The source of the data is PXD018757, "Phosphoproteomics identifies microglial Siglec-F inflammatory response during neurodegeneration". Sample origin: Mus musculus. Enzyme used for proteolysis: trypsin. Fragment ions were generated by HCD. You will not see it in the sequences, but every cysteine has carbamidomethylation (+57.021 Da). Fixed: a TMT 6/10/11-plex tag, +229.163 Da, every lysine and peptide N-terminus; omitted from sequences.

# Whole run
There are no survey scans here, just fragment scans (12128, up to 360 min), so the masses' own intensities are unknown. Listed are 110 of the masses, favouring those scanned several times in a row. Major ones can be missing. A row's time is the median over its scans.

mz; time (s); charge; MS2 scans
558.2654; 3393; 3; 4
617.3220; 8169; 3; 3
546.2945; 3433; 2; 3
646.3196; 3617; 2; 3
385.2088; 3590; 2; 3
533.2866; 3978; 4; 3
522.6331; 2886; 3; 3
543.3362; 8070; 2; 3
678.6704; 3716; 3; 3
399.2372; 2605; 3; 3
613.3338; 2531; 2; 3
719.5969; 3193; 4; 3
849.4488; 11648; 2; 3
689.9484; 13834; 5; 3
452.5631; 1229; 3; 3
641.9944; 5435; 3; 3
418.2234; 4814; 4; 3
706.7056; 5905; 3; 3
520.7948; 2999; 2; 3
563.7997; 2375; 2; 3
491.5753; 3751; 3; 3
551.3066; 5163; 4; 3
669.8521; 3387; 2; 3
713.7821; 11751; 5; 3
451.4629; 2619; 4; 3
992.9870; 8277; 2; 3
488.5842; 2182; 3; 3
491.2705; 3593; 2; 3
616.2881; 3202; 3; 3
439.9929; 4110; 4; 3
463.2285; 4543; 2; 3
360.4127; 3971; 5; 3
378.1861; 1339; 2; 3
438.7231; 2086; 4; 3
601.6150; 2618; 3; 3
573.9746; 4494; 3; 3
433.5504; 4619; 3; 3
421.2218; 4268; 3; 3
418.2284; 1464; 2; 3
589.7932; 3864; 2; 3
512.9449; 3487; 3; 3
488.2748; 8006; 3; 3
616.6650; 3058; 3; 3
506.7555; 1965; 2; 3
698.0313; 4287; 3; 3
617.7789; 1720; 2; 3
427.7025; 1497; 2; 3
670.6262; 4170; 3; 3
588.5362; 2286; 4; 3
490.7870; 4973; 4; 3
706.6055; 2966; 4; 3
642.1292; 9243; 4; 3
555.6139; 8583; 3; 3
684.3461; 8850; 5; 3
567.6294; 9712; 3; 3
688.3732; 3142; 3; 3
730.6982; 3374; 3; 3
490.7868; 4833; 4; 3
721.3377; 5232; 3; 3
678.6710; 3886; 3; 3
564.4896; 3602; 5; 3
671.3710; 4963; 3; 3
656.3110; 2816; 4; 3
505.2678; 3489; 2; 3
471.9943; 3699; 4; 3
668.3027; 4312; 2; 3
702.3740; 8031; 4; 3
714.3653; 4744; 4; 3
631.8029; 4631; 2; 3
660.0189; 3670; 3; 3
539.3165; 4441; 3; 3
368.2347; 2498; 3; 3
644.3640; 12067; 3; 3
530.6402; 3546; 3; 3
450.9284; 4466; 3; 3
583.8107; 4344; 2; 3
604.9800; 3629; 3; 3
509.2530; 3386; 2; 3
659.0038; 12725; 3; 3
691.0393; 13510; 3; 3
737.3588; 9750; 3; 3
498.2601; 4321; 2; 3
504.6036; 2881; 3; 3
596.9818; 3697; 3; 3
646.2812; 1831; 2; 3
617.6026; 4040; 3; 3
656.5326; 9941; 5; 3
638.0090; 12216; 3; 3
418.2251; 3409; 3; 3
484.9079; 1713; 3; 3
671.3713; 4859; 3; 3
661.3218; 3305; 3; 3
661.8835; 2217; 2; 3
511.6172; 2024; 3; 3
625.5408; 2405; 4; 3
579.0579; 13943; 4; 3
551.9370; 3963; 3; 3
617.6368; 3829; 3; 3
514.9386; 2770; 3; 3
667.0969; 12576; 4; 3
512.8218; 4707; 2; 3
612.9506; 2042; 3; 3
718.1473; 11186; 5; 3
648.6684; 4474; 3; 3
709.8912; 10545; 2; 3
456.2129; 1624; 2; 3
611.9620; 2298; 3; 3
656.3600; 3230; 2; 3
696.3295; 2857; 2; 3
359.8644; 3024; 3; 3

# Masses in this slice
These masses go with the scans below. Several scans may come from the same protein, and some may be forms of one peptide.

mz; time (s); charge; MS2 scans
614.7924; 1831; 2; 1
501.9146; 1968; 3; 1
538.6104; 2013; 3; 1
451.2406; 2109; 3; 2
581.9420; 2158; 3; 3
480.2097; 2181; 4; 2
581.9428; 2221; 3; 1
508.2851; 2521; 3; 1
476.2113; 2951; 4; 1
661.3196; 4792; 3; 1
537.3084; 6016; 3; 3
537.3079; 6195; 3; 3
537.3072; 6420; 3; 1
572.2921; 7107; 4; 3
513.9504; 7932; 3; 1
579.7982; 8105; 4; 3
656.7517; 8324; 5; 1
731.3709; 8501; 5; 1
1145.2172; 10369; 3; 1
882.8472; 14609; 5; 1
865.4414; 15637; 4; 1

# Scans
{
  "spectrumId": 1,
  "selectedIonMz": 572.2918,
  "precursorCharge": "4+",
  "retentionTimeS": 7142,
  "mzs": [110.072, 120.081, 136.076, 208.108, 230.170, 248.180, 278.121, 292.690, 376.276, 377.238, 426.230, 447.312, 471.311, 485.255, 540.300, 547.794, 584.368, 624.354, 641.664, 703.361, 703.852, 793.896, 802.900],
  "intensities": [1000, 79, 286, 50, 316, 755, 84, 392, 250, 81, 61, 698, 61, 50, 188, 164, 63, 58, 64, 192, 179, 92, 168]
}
What each peak is: 110.072: imm(H); 447.312: y2; 230.170: tag ion; 376.276: y1; 703.852: y10(2+); 547.794: precursor-H3PO4(4+); 120.081: imm(F); 426.230: y5(2+)
Likeliest peptide: IGS(ph)AELAFEHAAWM(ox)AK
Chance of being right: 0.50
Could also be: nothing close

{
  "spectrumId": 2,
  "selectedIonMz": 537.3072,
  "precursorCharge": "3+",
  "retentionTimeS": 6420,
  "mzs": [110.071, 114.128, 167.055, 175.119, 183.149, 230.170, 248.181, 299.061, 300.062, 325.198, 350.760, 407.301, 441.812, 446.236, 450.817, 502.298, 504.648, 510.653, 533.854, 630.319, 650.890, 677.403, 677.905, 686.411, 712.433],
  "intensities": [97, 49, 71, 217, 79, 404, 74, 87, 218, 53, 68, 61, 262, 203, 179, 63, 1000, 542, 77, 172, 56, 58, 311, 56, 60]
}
What each peak is: 504.648: precursor-H3PO4(3+); 230.170: tag ion; 441.812: b4-H3PO4(2+); 175.119: y1; 446.236: y4; 630.319: y6; 533.854: b6-H3PO4(2+); 350.760: b2(2+); 407.301: b3(2+)
Likeliest peptide: LKLS(ph)PSPSSR
Chance of being right: 0.95
Could also be: nothing close

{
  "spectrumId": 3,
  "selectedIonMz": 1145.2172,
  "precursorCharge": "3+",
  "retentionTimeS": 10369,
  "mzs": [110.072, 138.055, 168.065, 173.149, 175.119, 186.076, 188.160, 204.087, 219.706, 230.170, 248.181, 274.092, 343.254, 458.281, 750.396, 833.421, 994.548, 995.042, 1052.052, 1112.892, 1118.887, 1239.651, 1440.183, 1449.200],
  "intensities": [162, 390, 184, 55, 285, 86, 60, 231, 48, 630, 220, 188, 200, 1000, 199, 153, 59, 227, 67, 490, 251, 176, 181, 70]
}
What each peak is: 458.281: b2; 230.170: tag ion; 175.119: y1; 343.254: b1; 750.396: y6; 1239.651: y11; 110.072: imm(H); 833.421: b5; 1052.052: y16(2+); 994.548: y15(2+)
Likeliest peptide: LDPYDS(ph)SEDDKEYVGFATLPNQVHR
Chance of being right: 0.55
Could also be: LDPYDSS(ph)EDDKEYVGFATLPNQVHR (confidence 0.35)
The fragments leave the site open.

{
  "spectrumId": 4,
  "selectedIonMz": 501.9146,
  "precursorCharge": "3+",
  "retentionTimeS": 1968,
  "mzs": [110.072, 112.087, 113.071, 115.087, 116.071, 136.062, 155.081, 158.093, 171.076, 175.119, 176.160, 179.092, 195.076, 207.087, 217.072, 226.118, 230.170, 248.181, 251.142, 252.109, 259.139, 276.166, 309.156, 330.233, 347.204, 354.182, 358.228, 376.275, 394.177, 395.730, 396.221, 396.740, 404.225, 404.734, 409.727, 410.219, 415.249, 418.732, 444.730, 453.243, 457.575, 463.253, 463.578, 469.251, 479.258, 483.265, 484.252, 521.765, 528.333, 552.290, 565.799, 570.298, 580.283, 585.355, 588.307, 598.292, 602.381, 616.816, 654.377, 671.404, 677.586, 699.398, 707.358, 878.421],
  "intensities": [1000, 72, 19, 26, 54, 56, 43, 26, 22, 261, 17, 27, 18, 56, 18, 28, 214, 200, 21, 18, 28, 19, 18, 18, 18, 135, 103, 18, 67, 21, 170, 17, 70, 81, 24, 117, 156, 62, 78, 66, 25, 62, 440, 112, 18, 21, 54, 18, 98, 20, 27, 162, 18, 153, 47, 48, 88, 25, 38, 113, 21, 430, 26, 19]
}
What each peak is: 110.072: imm(H); 699.398: b5; 175.119: y1; 230.170: tag ion; 570.298: y6-H3PO4; 415.249: b2; 585.355: b4; 354.182: y7-H3PO4(2+); 410.219: b6-NH3(2+); 671.404: a5; 469.251: precursor-H3PO4(3+); 358.228: b1; 528.333: b3; 112.087: imm(R-NH3); 404.225: y4; 453.243: b7-H3PO4(2+); 418.732: b6(2+); 484.252: y5-NH3; 155.081: PG internal; 226.118: PGA internal; 259.139: y2-NH3; 565.799: b10-H3PO4(2+); 158.093: y1-NH3; 707.358: y7-H3PO4; 409.727: b6-H2O(2+); 483.265: y5-H2O; 251.142: y5(2+); 878.421: y9-H3PO4; 276.166: y2; 252.109: NH internal; 330.233: a1; 347.204: y3
Likeliest peptide: QGLGNHS(ph)PGATR
Chance of being right: 0.99
Could also be: nothing close

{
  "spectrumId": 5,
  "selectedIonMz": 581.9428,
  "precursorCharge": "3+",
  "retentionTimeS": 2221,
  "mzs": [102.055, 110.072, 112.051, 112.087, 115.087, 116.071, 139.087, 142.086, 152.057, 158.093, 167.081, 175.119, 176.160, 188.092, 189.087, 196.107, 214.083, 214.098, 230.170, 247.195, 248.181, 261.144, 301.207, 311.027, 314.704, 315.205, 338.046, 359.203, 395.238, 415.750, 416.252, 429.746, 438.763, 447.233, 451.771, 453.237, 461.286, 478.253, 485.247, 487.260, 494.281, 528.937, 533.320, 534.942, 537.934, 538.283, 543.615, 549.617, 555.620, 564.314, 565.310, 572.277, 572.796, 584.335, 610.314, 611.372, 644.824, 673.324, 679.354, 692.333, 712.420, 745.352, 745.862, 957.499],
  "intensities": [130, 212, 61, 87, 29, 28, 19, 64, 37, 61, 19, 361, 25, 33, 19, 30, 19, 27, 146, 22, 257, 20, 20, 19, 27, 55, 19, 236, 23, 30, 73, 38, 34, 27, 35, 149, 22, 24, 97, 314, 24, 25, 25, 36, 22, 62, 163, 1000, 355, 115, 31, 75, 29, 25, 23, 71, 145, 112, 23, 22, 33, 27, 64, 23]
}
What each peak is: 175.119: y1; 487.260: b6(2+); 359.203: y3; 230.170: tag ion; 102.055: imm(E); 673.324: y7-H3PO4; 485.247: y5-H3PO4; 112.087: imm(R-NH3); 572.277: y6-H3PO4; 611.372: b3-NH3; 158.093: y1-NH3; 429.746: b5(2+); 712.420: b4-NH3; 314.704: b3(2+); 478.253: b6-H2O(2+)
Likeliest peptide: RLETEDTSGS(ph)PSR
Chance of being right: 0.90
Could also be: RLETEDTS(ph)GSPSR (confidence 0.05)
The fragments leave the site open.

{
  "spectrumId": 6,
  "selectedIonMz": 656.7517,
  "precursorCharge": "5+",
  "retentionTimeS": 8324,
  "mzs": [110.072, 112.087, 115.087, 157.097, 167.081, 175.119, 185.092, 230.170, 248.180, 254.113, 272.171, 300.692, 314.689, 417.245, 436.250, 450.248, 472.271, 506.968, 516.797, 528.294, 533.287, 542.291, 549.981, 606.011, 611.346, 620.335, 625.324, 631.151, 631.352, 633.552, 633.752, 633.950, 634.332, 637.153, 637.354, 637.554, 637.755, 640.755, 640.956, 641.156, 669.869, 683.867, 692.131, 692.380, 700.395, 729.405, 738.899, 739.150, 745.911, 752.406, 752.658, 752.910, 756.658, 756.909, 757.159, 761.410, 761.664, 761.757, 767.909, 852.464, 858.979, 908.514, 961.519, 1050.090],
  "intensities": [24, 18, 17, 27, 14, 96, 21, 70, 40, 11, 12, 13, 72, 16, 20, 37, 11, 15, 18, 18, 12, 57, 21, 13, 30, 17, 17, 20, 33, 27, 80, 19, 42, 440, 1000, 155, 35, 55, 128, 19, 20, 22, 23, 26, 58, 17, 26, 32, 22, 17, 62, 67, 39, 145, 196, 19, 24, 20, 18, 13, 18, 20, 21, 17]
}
What each peak is: 637.354: precursor-H3PO4(5+) iso1; 637.153: precursor-H3PO4(5+); 637.554: precursor-H3PO4(5+) iso2; 175.119: y1; 314.689: b5(2+); 230.170: tag ion; 542.291: b10(2+); 634.332: b12(2+); 450.248: b8(2+); 637.755: precursor-H3PO4(5+) iso3; 611.346: b5-NH3; 683.867: b13(2+); 549.981: y9(3+); 908.514: y11-H3PO4(2+); 112.087: imm(R-NH3); 767.909: b15-H3PO4(2+); 858.979: y10-H3PO4(2+); 516.797: y6(2+); 625.324: b12-H2O(2+); 1050.090: y14-H3PO4(2+); 417.245: y3; 506.968: y8(3+); 533.287: b10-H2O(2+); 472.271: b4
Likeliest peptide: AGGGRPSSPSPSVVS(ph)EKEKEELER
Chance of being right: 0.99
Could also be: nothing close

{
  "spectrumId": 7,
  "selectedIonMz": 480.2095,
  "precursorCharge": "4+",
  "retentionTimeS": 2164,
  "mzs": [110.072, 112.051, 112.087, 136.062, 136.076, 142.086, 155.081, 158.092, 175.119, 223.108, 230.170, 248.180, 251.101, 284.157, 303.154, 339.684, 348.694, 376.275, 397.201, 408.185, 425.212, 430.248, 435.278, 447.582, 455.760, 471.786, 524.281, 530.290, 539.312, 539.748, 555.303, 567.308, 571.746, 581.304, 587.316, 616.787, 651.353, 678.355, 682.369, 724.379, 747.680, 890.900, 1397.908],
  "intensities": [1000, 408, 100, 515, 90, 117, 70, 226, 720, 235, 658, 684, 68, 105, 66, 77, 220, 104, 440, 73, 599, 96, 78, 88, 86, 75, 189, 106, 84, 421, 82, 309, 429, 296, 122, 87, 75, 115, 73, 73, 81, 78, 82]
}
What each peak is: 110.072: imm(H); 175.119: y1; 230.170: tag ion; 425.212: y3; 397.201: y7(2+); 571.746: b8-H3PO4(2+); 581.304: y5; 223.108: SY-CO internal; 158.092: y1-NH3; 524.281: y4; 587.316: b3; 678.355: y6; 530.290: b2; 112.087: imm(R-NH3); 136.076: imm(Y); 339.684: y6(2+); 724.379: b4; 408.185: y3-NH3; 155.081: PG internal; 251.101: SY internal
Likeliest peptide: YHGHS(ph)M(ox)SDPGVSYR
Chance of being right: 0.60
Could also be: YHGHSM(ox)S(ph)DPGVSYR (confidence 0.35)
The fragments leave the site open.

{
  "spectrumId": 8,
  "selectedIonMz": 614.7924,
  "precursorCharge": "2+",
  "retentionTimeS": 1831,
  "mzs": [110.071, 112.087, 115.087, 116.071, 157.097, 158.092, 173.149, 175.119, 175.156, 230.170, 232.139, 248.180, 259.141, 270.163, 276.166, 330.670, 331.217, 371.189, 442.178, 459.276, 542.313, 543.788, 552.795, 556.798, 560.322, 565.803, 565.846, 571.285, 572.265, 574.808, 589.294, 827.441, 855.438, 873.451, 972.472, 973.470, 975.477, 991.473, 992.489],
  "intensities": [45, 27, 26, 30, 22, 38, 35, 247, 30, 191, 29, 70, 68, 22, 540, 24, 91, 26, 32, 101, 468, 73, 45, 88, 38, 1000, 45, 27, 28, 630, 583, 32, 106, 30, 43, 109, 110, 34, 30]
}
What each peak is: 565.803: precursor-H3PO4(2+); 589.294: y5; 276.166: y2; 542.313: b3-H3PO4; 175.119: y1; 230.170: tag ion; 855.438: b6-H3PO4; 459.276: b2; 331.217: b1; 259.141: y2-NH3; 158.092: y1-NH3; 572.265: y5-NH3; 112.087: imm(R-NH3); 571.285: y5-H2O
Likeliest peptide: TQT(ph)PSETR
Chance of being right: 0.99
Could also be: nothing close

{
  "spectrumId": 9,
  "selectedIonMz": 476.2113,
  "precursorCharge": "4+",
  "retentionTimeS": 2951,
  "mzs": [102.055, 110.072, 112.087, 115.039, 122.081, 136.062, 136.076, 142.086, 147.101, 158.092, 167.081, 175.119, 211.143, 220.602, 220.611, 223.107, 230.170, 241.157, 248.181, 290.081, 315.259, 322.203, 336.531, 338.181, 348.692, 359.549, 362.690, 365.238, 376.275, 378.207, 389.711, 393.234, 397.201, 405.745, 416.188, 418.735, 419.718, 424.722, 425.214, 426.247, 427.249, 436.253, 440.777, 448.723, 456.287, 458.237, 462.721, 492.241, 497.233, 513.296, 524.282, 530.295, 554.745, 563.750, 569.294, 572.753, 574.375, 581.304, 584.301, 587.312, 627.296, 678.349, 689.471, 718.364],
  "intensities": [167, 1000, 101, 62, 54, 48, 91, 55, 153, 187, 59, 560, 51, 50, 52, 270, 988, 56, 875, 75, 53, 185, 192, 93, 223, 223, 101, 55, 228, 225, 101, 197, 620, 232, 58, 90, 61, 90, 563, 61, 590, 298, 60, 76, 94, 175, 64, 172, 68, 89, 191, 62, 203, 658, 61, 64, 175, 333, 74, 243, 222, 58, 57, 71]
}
What each peak is: 110.072: imm(H); 230.170: tag ion; 563.750: b8-H3PO4(2+); 425.214: y3; 175.119: y1; 581.304: y5; 587.312: b3; 393.234: b1; 524.282: y4; 158.092: y1-NH3; 112.087: imm(R-NH3); 362.690: b4(2+); 338.181: y2; 136.076: imm(Y); 462.721: b6-H3PO4(2+); 530.295: b2; 678.349: y6; 365.238: a1
Likeliest peptide: YHGHS(ph)MSDPGVSYR
Chance of being right: 0.85
Could also be: YHGHSMS(ph)DPGVSYR (confidence 0.15)
The fragments leave the site open.

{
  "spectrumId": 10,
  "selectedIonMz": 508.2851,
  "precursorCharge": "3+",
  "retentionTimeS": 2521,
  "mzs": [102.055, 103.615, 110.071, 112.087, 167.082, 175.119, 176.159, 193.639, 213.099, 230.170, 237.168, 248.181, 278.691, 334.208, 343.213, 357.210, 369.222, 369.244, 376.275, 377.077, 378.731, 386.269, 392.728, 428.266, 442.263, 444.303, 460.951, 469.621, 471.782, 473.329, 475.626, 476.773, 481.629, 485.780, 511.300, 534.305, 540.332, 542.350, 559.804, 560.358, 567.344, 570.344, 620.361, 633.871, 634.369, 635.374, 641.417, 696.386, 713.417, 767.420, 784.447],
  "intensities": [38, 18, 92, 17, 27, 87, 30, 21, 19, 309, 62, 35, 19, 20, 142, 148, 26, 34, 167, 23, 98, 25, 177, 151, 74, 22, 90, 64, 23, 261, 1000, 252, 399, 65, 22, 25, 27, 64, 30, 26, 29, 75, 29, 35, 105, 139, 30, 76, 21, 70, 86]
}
What each peak is: 475.626: precursor-H3PO4(3+); 230.170: tag ion; 473.329: y2; 476.773: b7-H3PO4(2+); 392.728: b5(2+); 376.275: y1; 357.210: b4(2+); 784.447: b5; 696.386: b4-NH3; 442.263: b6(2+); 767.420: b5-NH3; 542.350: y3-H3PO4; 237.168: y2(2+); 102.055: imm(E); 641.417: y4-H3PO4; 567.344: b3-NH3; 386.269: b1; 193.639: b1(2+); 713.417: b4; 112.087: imm(R-NH3)
Likeliest peptide: RPTEAVS(ph)PK
Chance of being right: 0.99
Could also be: nothing close

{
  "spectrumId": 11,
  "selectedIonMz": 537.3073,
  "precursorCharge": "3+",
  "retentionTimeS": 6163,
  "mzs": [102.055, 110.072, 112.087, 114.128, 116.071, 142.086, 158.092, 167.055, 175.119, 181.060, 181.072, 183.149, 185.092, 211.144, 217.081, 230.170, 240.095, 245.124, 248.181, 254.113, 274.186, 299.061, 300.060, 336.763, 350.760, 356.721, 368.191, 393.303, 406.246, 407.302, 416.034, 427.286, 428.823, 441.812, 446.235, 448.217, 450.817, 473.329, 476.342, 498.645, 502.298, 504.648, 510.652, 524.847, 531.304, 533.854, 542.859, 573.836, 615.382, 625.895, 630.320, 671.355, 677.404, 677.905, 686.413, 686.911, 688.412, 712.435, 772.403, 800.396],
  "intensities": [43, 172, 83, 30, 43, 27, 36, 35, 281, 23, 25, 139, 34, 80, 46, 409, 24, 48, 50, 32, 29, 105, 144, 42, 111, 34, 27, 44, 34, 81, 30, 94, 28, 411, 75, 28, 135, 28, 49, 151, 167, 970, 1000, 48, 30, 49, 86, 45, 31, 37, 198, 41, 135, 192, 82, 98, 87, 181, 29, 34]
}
The same precursor as scan 2, but 4 min earlier. Shared peaks include scan 2's b2(2+), b3(2+), y1, y4 and y6.
What each peak is: 504.648: precursor-H3PO4(3+); 441.812: b4-H3PO4(2+); 230.170: tag ion; 175.119: y1; 630.320: y6; 350.760: b2(2+); 112.087: imm(R-NH3); 407.302: b3(2+); 446.235: y4; 533.854: b6-H3PO4(2+); 245.124: y2-NH3; 573.836: b6-H2O(2+); 625.895: b8-H3PO4(2+); 158.092: y1-NH3; 531.304: precursor-H2O(3+)
Likeliest peptide: LKLS(ph)PSPSSR
Chance of being right: 0.99
Could also be: nothing close

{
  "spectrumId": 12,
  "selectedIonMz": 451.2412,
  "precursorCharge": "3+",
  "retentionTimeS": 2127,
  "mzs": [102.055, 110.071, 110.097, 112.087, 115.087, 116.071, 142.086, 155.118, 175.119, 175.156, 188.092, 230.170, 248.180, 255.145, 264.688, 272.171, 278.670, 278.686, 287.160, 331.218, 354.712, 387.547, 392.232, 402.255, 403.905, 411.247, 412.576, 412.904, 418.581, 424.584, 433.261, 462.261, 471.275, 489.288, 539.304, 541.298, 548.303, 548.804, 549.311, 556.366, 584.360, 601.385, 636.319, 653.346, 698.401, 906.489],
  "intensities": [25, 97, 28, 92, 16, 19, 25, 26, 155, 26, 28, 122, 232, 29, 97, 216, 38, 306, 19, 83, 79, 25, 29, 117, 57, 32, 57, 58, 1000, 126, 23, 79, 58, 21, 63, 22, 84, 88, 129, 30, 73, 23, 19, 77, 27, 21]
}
What each peak is: 418.581: precursor-H3PO4(3+); 272.171: y2; 175.119: y1; 230.170: tag ion; 402.255: b2; 112.087: imm(R-NH3); 331.218: b1; 462.261: y8-H3PO4(2+); 653.346: y5-NH3; 584.360: b4-H3PO4; 539.304: y4-NH3; 471.275: b3-H3PO4; 278.670: y4(2+); 411.247: y3-NH3; 255.145: y2-NH3; 392.232: y6(2+); 698.401: b5-H3PO4
Likeliest peptide: TAS(ph)LNQRPR
Chance of being right: 0.99
Could also be: nothing close

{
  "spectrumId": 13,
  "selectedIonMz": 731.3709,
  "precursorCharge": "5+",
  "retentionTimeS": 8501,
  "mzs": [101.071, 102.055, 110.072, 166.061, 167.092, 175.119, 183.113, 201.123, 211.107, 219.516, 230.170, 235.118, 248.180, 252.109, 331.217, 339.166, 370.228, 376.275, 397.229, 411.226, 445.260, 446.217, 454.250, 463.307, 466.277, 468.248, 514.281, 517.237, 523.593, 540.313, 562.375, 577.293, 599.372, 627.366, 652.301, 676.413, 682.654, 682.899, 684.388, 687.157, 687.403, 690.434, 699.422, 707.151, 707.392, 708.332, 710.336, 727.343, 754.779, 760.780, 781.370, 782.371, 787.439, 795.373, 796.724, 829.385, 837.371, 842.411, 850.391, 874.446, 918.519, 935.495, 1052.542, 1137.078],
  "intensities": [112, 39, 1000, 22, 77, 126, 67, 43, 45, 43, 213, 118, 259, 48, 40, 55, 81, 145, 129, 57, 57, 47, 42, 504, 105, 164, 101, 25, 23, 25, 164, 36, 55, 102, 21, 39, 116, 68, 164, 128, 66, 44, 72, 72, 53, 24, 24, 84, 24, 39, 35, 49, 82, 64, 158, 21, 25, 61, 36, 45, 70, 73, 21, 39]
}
What each peak is: 110.072: imm(H); 463.307: y2; 230.170: tag ion; 468.248: b7-H3PO4(2+); 562.375: y3; 684.388: b5-H3PO4; 376.275: y1; 235.118: PH internal; 101.071: imm(Q); 627.366: b4-H3PO4; 514.281: b3-H3PO4; 935.495: b7-H3PO4; 918.519: y7; 411.226: b6-H3PO4(2+); 445.260: b2; 252.109: HN internal; 446.217: HNPP internal; 690.434: y4; 331.217: b1; 102.055: imm(E); 517.237: b7(2+)
Likeliest peptide: TNS(ph)IGHNPPHWGAERPFYNHLGGNQVSK
Chance of being right: 0.90
Could also be: nothing close

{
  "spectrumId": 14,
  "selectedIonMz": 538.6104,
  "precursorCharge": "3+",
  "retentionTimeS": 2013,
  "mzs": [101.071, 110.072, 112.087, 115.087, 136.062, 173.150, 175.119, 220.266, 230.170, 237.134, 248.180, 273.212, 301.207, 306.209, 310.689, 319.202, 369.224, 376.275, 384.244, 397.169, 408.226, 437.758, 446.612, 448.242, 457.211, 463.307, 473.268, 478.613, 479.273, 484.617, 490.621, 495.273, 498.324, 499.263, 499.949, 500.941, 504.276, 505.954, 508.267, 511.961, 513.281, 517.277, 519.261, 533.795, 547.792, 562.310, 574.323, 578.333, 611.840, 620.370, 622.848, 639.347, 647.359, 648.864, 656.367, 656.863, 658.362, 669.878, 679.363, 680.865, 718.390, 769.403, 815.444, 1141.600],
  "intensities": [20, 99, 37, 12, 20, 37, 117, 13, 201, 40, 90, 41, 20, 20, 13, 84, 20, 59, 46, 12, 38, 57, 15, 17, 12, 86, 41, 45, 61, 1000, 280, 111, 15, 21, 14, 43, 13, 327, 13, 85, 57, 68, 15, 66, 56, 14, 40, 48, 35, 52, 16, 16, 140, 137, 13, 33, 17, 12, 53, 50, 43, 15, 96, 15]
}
What each peak is: 505.954: precursor-H3PO4(3+); 230.170: tag ion; 647.359: y4-H3PO4; 815.444: y6-H3PO4; 463.307: y2; 517.277: precursor-CH4SO(3+); 376.275: y1; 578.333: y3; 384.244: b2-CH4SO; 718.390: y5-H3PO4; 273.212: a1; 408.226: y6-H3PO4(2+); 112.087: imm(R-NH3); 301.207: b1; 448.242: b2; 457.211: y6(2+)
Likeliest peptide: AM(ox)PRPAS(ph)DSK
Chance of being right: 0.99
Could also be: nothing close

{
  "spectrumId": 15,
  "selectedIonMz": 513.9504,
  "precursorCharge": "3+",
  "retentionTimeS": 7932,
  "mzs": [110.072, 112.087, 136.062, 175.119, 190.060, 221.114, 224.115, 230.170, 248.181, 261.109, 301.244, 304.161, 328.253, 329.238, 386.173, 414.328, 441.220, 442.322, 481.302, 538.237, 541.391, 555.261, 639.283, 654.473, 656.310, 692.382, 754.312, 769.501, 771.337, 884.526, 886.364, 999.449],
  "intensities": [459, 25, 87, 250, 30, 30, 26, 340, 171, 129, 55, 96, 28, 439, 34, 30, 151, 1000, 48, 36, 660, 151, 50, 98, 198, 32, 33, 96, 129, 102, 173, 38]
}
What each peak is: 442.322: b2; 541.391: b3; 110.072: imm(H); 329.238: b1; 230.170: tag ion; 175.119: y1; 656.310: y5; 886.364: y7; 555.261: y4; 441.220: y3; 771.337: y6; 884.526: b6; 654.473: b4; 769.501: b5; 304.161: y2; 301.244: a1; 639.283: y5-NH3; 999.449: y8; 538.237: y4-NH3; 386.173: y6(2+); 754.312: y6-NH3; 221.114: y3(2+); 414.328: a2; 112.087: imm(R-NH3)
Likeliest peptide: VLVLDDTNHER
Chance of being right: 0.99
Could also be: nothing close

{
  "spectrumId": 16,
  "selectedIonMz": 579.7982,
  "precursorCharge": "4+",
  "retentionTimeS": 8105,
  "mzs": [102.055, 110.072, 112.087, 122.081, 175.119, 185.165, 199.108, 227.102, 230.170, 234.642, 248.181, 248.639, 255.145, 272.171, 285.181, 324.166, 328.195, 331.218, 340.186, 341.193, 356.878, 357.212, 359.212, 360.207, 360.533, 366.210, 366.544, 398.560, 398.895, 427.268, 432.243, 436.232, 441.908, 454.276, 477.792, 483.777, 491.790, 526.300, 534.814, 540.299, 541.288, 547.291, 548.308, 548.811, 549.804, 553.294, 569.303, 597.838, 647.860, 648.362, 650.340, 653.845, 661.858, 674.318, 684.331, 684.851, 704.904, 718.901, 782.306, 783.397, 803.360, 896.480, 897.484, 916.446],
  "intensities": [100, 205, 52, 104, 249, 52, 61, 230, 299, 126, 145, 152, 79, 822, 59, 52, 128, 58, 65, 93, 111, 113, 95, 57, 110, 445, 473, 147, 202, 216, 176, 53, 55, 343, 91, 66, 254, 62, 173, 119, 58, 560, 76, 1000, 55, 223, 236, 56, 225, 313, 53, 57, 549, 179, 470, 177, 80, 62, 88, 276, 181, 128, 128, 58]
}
What each peak is: 548.811: b5(2+); 272.171: y2; 661.858: b7(2+); 366.544: b5(3+) iso1; 684.331: y6-H3PO4; 366.210: b5(3+); 454.276: y4-H3PO4; 230.170: tag ion; 783.397: y7-H3PO4; 491.790: b4(2+); 175.119: y1; 569.303: y5-H3PO4; 227.102: PE internal; 427.268: b3(2+); 110.072: imm(H); 398.895: b6(3+) iso1; 248.639: b2(2+); 398.560: b6(3+); 328.195: b4(3+); 897.484: y8-H3PO4 iso1; 896.480: y8-H3PO4; 540.299: b5-NH3(2+); 102.055: imm(E); 359.212: b1; 341.193: y3-H3PO4; 782.306: y6; 255.145: y2-NH3; 340.186: PEL internal; 199.108: PE-CO internal; 285.181: b3(3+); 331.218: a1; 112.087: imm(R-NH3)
Likeliest peptide: EHKENPELVDDLS(ph)PR
Chance of being right: 0.99
Could also be: nothing close

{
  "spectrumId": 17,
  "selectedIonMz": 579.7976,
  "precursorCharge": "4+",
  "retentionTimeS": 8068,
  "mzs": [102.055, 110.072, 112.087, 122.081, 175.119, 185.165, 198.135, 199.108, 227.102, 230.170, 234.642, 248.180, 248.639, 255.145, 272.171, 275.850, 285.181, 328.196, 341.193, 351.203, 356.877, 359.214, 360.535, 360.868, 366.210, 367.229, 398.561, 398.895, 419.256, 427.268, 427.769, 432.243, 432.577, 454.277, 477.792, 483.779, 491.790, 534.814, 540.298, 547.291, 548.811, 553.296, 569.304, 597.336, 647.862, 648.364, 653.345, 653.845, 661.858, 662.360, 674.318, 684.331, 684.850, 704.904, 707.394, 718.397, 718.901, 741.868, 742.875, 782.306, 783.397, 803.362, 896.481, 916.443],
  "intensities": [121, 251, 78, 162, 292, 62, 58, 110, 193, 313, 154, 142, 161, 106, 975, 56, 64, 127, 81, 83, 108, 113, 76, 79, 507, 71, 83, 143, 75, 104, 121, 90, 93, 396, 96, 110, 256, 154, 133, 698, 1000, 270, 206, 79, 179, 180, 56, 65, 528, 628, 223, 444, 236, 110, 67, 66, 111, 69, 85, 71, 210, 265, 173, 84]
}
The same precursor as scan 16. Recurring here: that scan's b4(3+), b5(2+), b5(3+), b6(3+), b7(2+), y1, y2 and y6.
What each peak is: 548.811: b5(2+); 272.171: y2; 662.360: b7(2+) iso1; 661.858: b7(2+); 366.210: b5(3+); 684.331: y6-H3PO4; 454.277: y4-H3PO4; 230.170: tag ion; 175.119: y1; 491.790: b4(2+); 110.072: imm(H); 783.397: y7-H3PO4; 569.304: y5-H3PO4; 227.102: PE internal; 896.481: y8-H3PO4; 248.639: b2(2+); 540.298: b5-NH3(2+); 328.196: b4(3+); 102.055: imm(E); 359.214: b1; 718.901: b8(2+) iso1; 199.108: PE-CO internal; 255.145: y2-NH3; 427.268: b3(2+); 398.561: b6(3+); 341.193: y3-H3PO4; 597.336: b6(2+); 112.087: imm(R-NH3); 782.306: y6; 718.397: b8(2+); 653.845: b7-NH3(2+) iso1; 285.181: b3(3+); 653.345: b7-NH3(2+)
Likeliest peptide: EHKENPELVDDLS(ph)PR
Chance of being right: 0.99
Could also be: nothing close

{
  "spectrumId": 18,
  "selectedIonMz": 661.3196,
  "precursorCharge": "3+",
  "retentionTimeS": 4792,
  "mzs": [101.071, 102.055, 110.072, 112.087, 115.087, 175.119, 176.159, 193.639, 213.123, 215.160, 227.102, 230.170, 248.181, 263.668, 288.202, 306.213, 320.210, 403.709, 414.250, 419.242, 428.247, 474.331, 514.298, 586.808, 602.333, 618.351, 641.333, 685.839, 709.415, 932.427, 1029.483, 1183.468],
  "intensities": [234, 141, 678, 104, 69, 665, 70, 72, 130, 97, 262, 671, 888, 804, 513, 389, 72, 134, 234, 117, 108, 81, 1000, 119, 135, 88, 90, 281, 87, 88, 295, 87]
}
What each peak is: 514.298: y4; 263.668: b3-H3PO4(2+); 230.170: tag ion; 175.119: y1; 288.202: y2; 1029.483: y9; 685.839: b11-H3PO4(2+); 227.102: EP internal; 102.055: imm(E); 403.709: b5-H2O(2+); 428.247: b6-H3PO4(2+); 112.087: imm(R-NH3); 932.427: y8; 320.210: b4-H3PO4(2+); 193.639: b1(2+)
Likeliest peptide: RAS(ph)ISEPSDTDPELR
Chance of being right: 0.98
Could also be: nothing close

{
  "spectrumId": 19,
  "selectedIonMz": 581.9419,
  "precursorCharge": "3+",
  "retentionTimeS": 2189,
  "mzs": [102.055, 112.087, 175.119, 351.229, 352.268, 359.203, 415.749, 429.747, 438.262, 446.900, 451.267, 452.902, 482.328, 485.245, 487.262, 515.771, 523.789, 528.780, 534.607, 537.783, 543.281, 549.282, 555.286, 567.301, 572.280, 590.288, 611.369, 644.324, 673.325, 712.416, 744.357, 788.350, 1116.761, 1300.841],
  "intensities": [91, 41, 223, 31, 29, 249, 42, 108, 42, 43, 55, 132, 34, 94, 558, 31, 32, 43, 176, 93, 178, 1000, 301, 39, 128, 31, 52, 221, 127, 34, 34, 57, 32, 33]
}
Same precursor as scan 5. Recurring here: scan 5's b5(2+), b6(2+), y1 and y3.
What each peak is: 549.282: precursor-H3PO4(3+); 487.262: b6(2+); 359.203: y3; 175.119: y1; 644.324: b10-H3PO4(2+); 572.280: y6-H3PO4; 673.325: y7-H3PO4; 429.747: b5(2+); 485.245: y5-H3PO4; 537.783: b7(2+); 102.055: imm(E); 788.350: y8-H3PO4; 611.369: b3-NH3; 528.780: b7-H2O(2+); 112.087: imm(R-NH3); 482.328: b2-NH3; 712.416: b4-NH3
Likeliest peptide: RLETEDTSGS(ph)PSR
Chance of being right: 0.95
Could also be: nothing close

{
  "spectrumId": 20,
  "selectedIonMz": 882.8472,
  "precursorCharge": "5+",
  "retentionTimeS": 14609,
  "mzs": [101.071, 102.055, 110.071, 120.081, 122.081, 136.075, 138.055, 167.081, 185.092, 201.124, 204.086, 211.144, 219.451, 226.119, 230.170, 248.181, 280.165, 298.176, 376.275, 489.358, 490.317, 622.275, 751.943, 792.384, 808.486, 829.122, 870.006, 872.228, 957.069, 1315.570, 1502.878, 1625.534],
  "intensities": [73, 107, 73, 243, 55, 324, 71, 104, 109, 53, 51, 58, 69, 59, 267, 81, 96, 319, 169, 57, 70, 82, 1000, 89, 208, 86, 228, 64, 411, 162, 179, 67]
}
What each peak is: 751.943: y9(2+); 957.069: y13(2+); 136.075: imm(Y); 298.176: IPS internal; 230.170: tag ion; 808.486: y10(2+); 1502.878: y9; 376.275: y1; 1315.570: b10; 185.092: PS internal; 102.055: imm(E); 167.081: PS-H2O internal; 280.165: IPS-H2O internal; 792.384: b5; 622.275: b3; 101.071: imm(Q); 226.119: PQ internal; 211.144: IP internal; 489.358: y2; 201.124: LS internal
Likeliest peptide: S(ph)PQGLSDTGYSS(ph)DGISGSLGEIPSLIPSDEKDLLK
Chance of being right: 0.15
Could also be: S(ph)PQGLSDTGYSSDGISGS(ph)LGEIPSLIPSDEKDLLK (confidence 0.15); S(ph)PQGLSDTGYSSDGIS(ph)GSLGEIPSLIPSDEKDLLK (confidence 0.15); S(ph)PQGLSDTGYS(ph)SDGISGSLGEIPSLIPSDEKDLLK (confidence 0.10)
The fragments leave the site open.

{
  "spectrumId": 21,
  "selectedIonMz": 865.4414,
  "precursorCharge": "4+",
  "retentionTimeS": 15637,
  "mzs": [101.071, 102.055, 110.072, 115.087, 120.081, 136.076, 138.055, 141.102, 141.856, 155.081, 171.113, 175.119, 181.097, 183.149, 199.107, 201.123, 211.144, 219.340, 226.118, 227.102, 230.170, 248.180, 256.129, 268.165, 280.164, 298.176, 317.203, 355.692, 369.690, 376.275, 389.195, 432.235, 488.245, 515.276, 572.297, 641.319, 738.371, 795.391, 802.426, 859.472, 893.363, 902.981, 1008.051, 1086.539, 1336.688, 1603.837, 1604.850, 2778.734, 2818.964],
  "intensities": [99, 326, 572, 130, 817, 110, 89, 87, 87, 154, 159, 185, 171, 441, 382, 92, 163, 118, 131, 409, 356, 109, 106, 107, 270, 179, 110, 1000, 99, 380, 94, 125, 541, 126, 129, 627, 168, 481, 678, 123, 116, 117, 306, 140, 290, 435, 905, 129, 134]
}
What each peak is: 120.081: imm(F); 802.426: y13(2+); 641.319: b7-H3PO4; 110.072: imm(H); 795.391: b9-H3PO4; 1603.837: y13; 230.170: tag ion; 102.055: imm(E); 1336.688: y10; 280.164: PLS-H2O internal; 175.119: y1; 298.176: PLS internal; 738.371: b8-H3PO4; 1086.539: y8; 226.118: AGP internal; 572.297: b6; 515.276: b5; 432.235: y3; 893.363: b9; 268.165: LPG internal; 256.129: GPT internal; 101.071: imm(Q)
Likeliest peptide: GGGGGGS(ph)PGPTAGPEPLSLPGILHFIQHEWAR
Chance of being right: 0.90
Could also be: nothing close

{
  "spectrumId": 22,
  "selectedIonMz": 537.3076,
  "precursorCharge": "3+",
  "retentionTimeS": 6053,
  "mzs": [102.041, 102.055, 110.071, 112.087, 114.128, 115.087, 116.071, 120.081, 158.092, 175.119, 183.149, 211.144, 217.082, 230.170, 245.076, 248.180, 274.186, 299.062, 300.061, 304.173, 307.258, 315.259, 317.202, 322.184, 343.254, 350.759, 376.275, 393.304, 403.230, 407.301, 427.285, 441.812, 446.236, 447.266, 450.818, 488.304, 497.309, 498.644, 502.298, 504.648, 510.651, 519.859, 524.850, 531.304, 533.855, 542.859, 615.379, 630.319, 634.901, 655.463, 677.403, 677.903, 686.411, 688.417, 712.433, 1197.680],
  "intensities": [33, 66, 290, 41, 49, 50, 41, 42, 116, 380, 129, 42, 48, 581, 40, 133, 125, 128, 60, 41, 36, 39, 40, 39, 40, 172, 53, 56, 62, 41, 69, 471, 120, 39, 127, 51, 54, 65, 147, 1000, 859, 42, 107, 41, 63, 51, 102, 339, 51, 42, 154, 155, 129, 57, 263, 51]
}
The same precursor as scan 11, but 2 min earlier. Recurring here: scan 11's b2(2+), b3(2+), y1, y4 and y6.
What each peak is: 504.648: precursor-H3PO4(3+); 230.170: tag ion; 441.812: b4-H3PO4(2+); 175.119: y1; 630.319: y6; 350.759: b2(2+); 446.236: y4; 158.092: y1-NH3; 533.855: b6-H3PO4(2+); 407.301: b3(2+); 531.304: precursor-H2O(3+); 112.087: imm(R-NH3); 343.254: b1; 315.259: a1
Likeliest peptide: LKLS(ph)PSPSSR
Chance of being right: 0.98
Could also be: nothing close

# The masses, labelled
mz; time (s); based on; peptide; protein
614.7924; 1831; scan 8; TQT(ph)PSETR; Pclo
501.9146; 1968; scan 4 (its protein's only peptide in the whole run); QGLGNHS(ph)PGATR; Apbb1ip (rests on one peptide)
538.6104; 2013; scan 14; AM(ox)PRPAS(ph)DSK; Pclo
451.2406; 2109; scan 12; TAS(ph)LNQRPR; Abi1
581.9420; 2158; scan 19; RLETEDTSGS(ph)PSR; Lmnb2
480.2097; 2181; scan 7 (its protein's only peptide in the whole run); YHGHS(ph)M(ox)SDPGVSYR (site uncertain); Pdha1 (rests on one peptide)
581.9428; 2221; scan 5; RLETEDTSGS(ph)PSR (site uncertain); Lmnb2
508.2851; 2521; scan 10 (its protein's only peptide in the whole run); RPTEAVS(ph)PK; Srsf11 (rests on one peptide)
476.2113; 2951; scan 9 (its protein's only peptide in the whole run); YHGHS(ph)MSDPGVSYR (site uncertain); Pdha1 (rests on one peptide)
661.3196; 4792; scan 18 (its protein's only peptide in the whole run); RAS(ph)ISEPSDTDPELR; Stk11ip (rests on one peptide)
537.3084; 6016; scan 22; LKLS(ph)PSPSSR; Lmnb2 (or a close relative)
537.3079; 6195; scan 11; LKLS(ph)PSPSSR; Lmnb2 (or a close relative)
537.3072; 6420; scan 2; LKLS(ph)PSPSSR; Lmnb2 (or a close relative)
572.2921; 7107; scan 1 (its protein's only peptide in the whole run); IGS(ph)AELAFEHAAWM(ox)AK (uncertain); Trappc11, if the peptide is right (rests on one peptide)
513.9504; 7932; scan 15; VLVLDDTNHER; Cnp
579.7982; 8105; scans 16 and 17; EHKENPELVDDLS(ph)PR; Pclo
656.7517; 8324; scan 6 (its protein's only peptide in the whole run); AGGGRPSSPSPSVVS(ph)EKEKEELER; Cadps (rests on one peptide)
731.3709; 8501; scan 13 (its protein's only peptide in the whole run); TNS(ph)IGHNPPHWGAERPFYNHLGGNQVSK; Adcy5 (rests on one peptide)
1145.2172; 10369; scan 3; LDPYDS(ph)SEDDKEYVGFATLPNQVHR (site uncertain); Septin4
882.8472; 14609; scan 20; S(ph)PQGLSDTGYSS(ph)DGISGSLGEIPSLIPSDEKDLLK (only a guess); Pclo, if the peptide is right
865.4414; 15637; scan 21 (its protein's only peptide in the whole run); GGGGGGS(ph)PGPTAGPEPLSLPGILHFIQHEWAR; Strn4 (rests on one peptide)

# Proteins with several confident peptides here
- Scans 2, 5, 11, 19 and 22: 2 peptides of Lamin-B2 (Lmnb2, P21619). These scans cover residues 380-389 and 418-430 of its 596 residues. 1 of the peptides could also come from a close relative.
- Scans 8, 14, 16 and 17: 3 peptides of Protein piccolo (Pclo, Q9QYX7). These scans cover residues 763-772, 1388-1395 and 1427-1441 of its 5068 residues. Scan 20 may belong here too.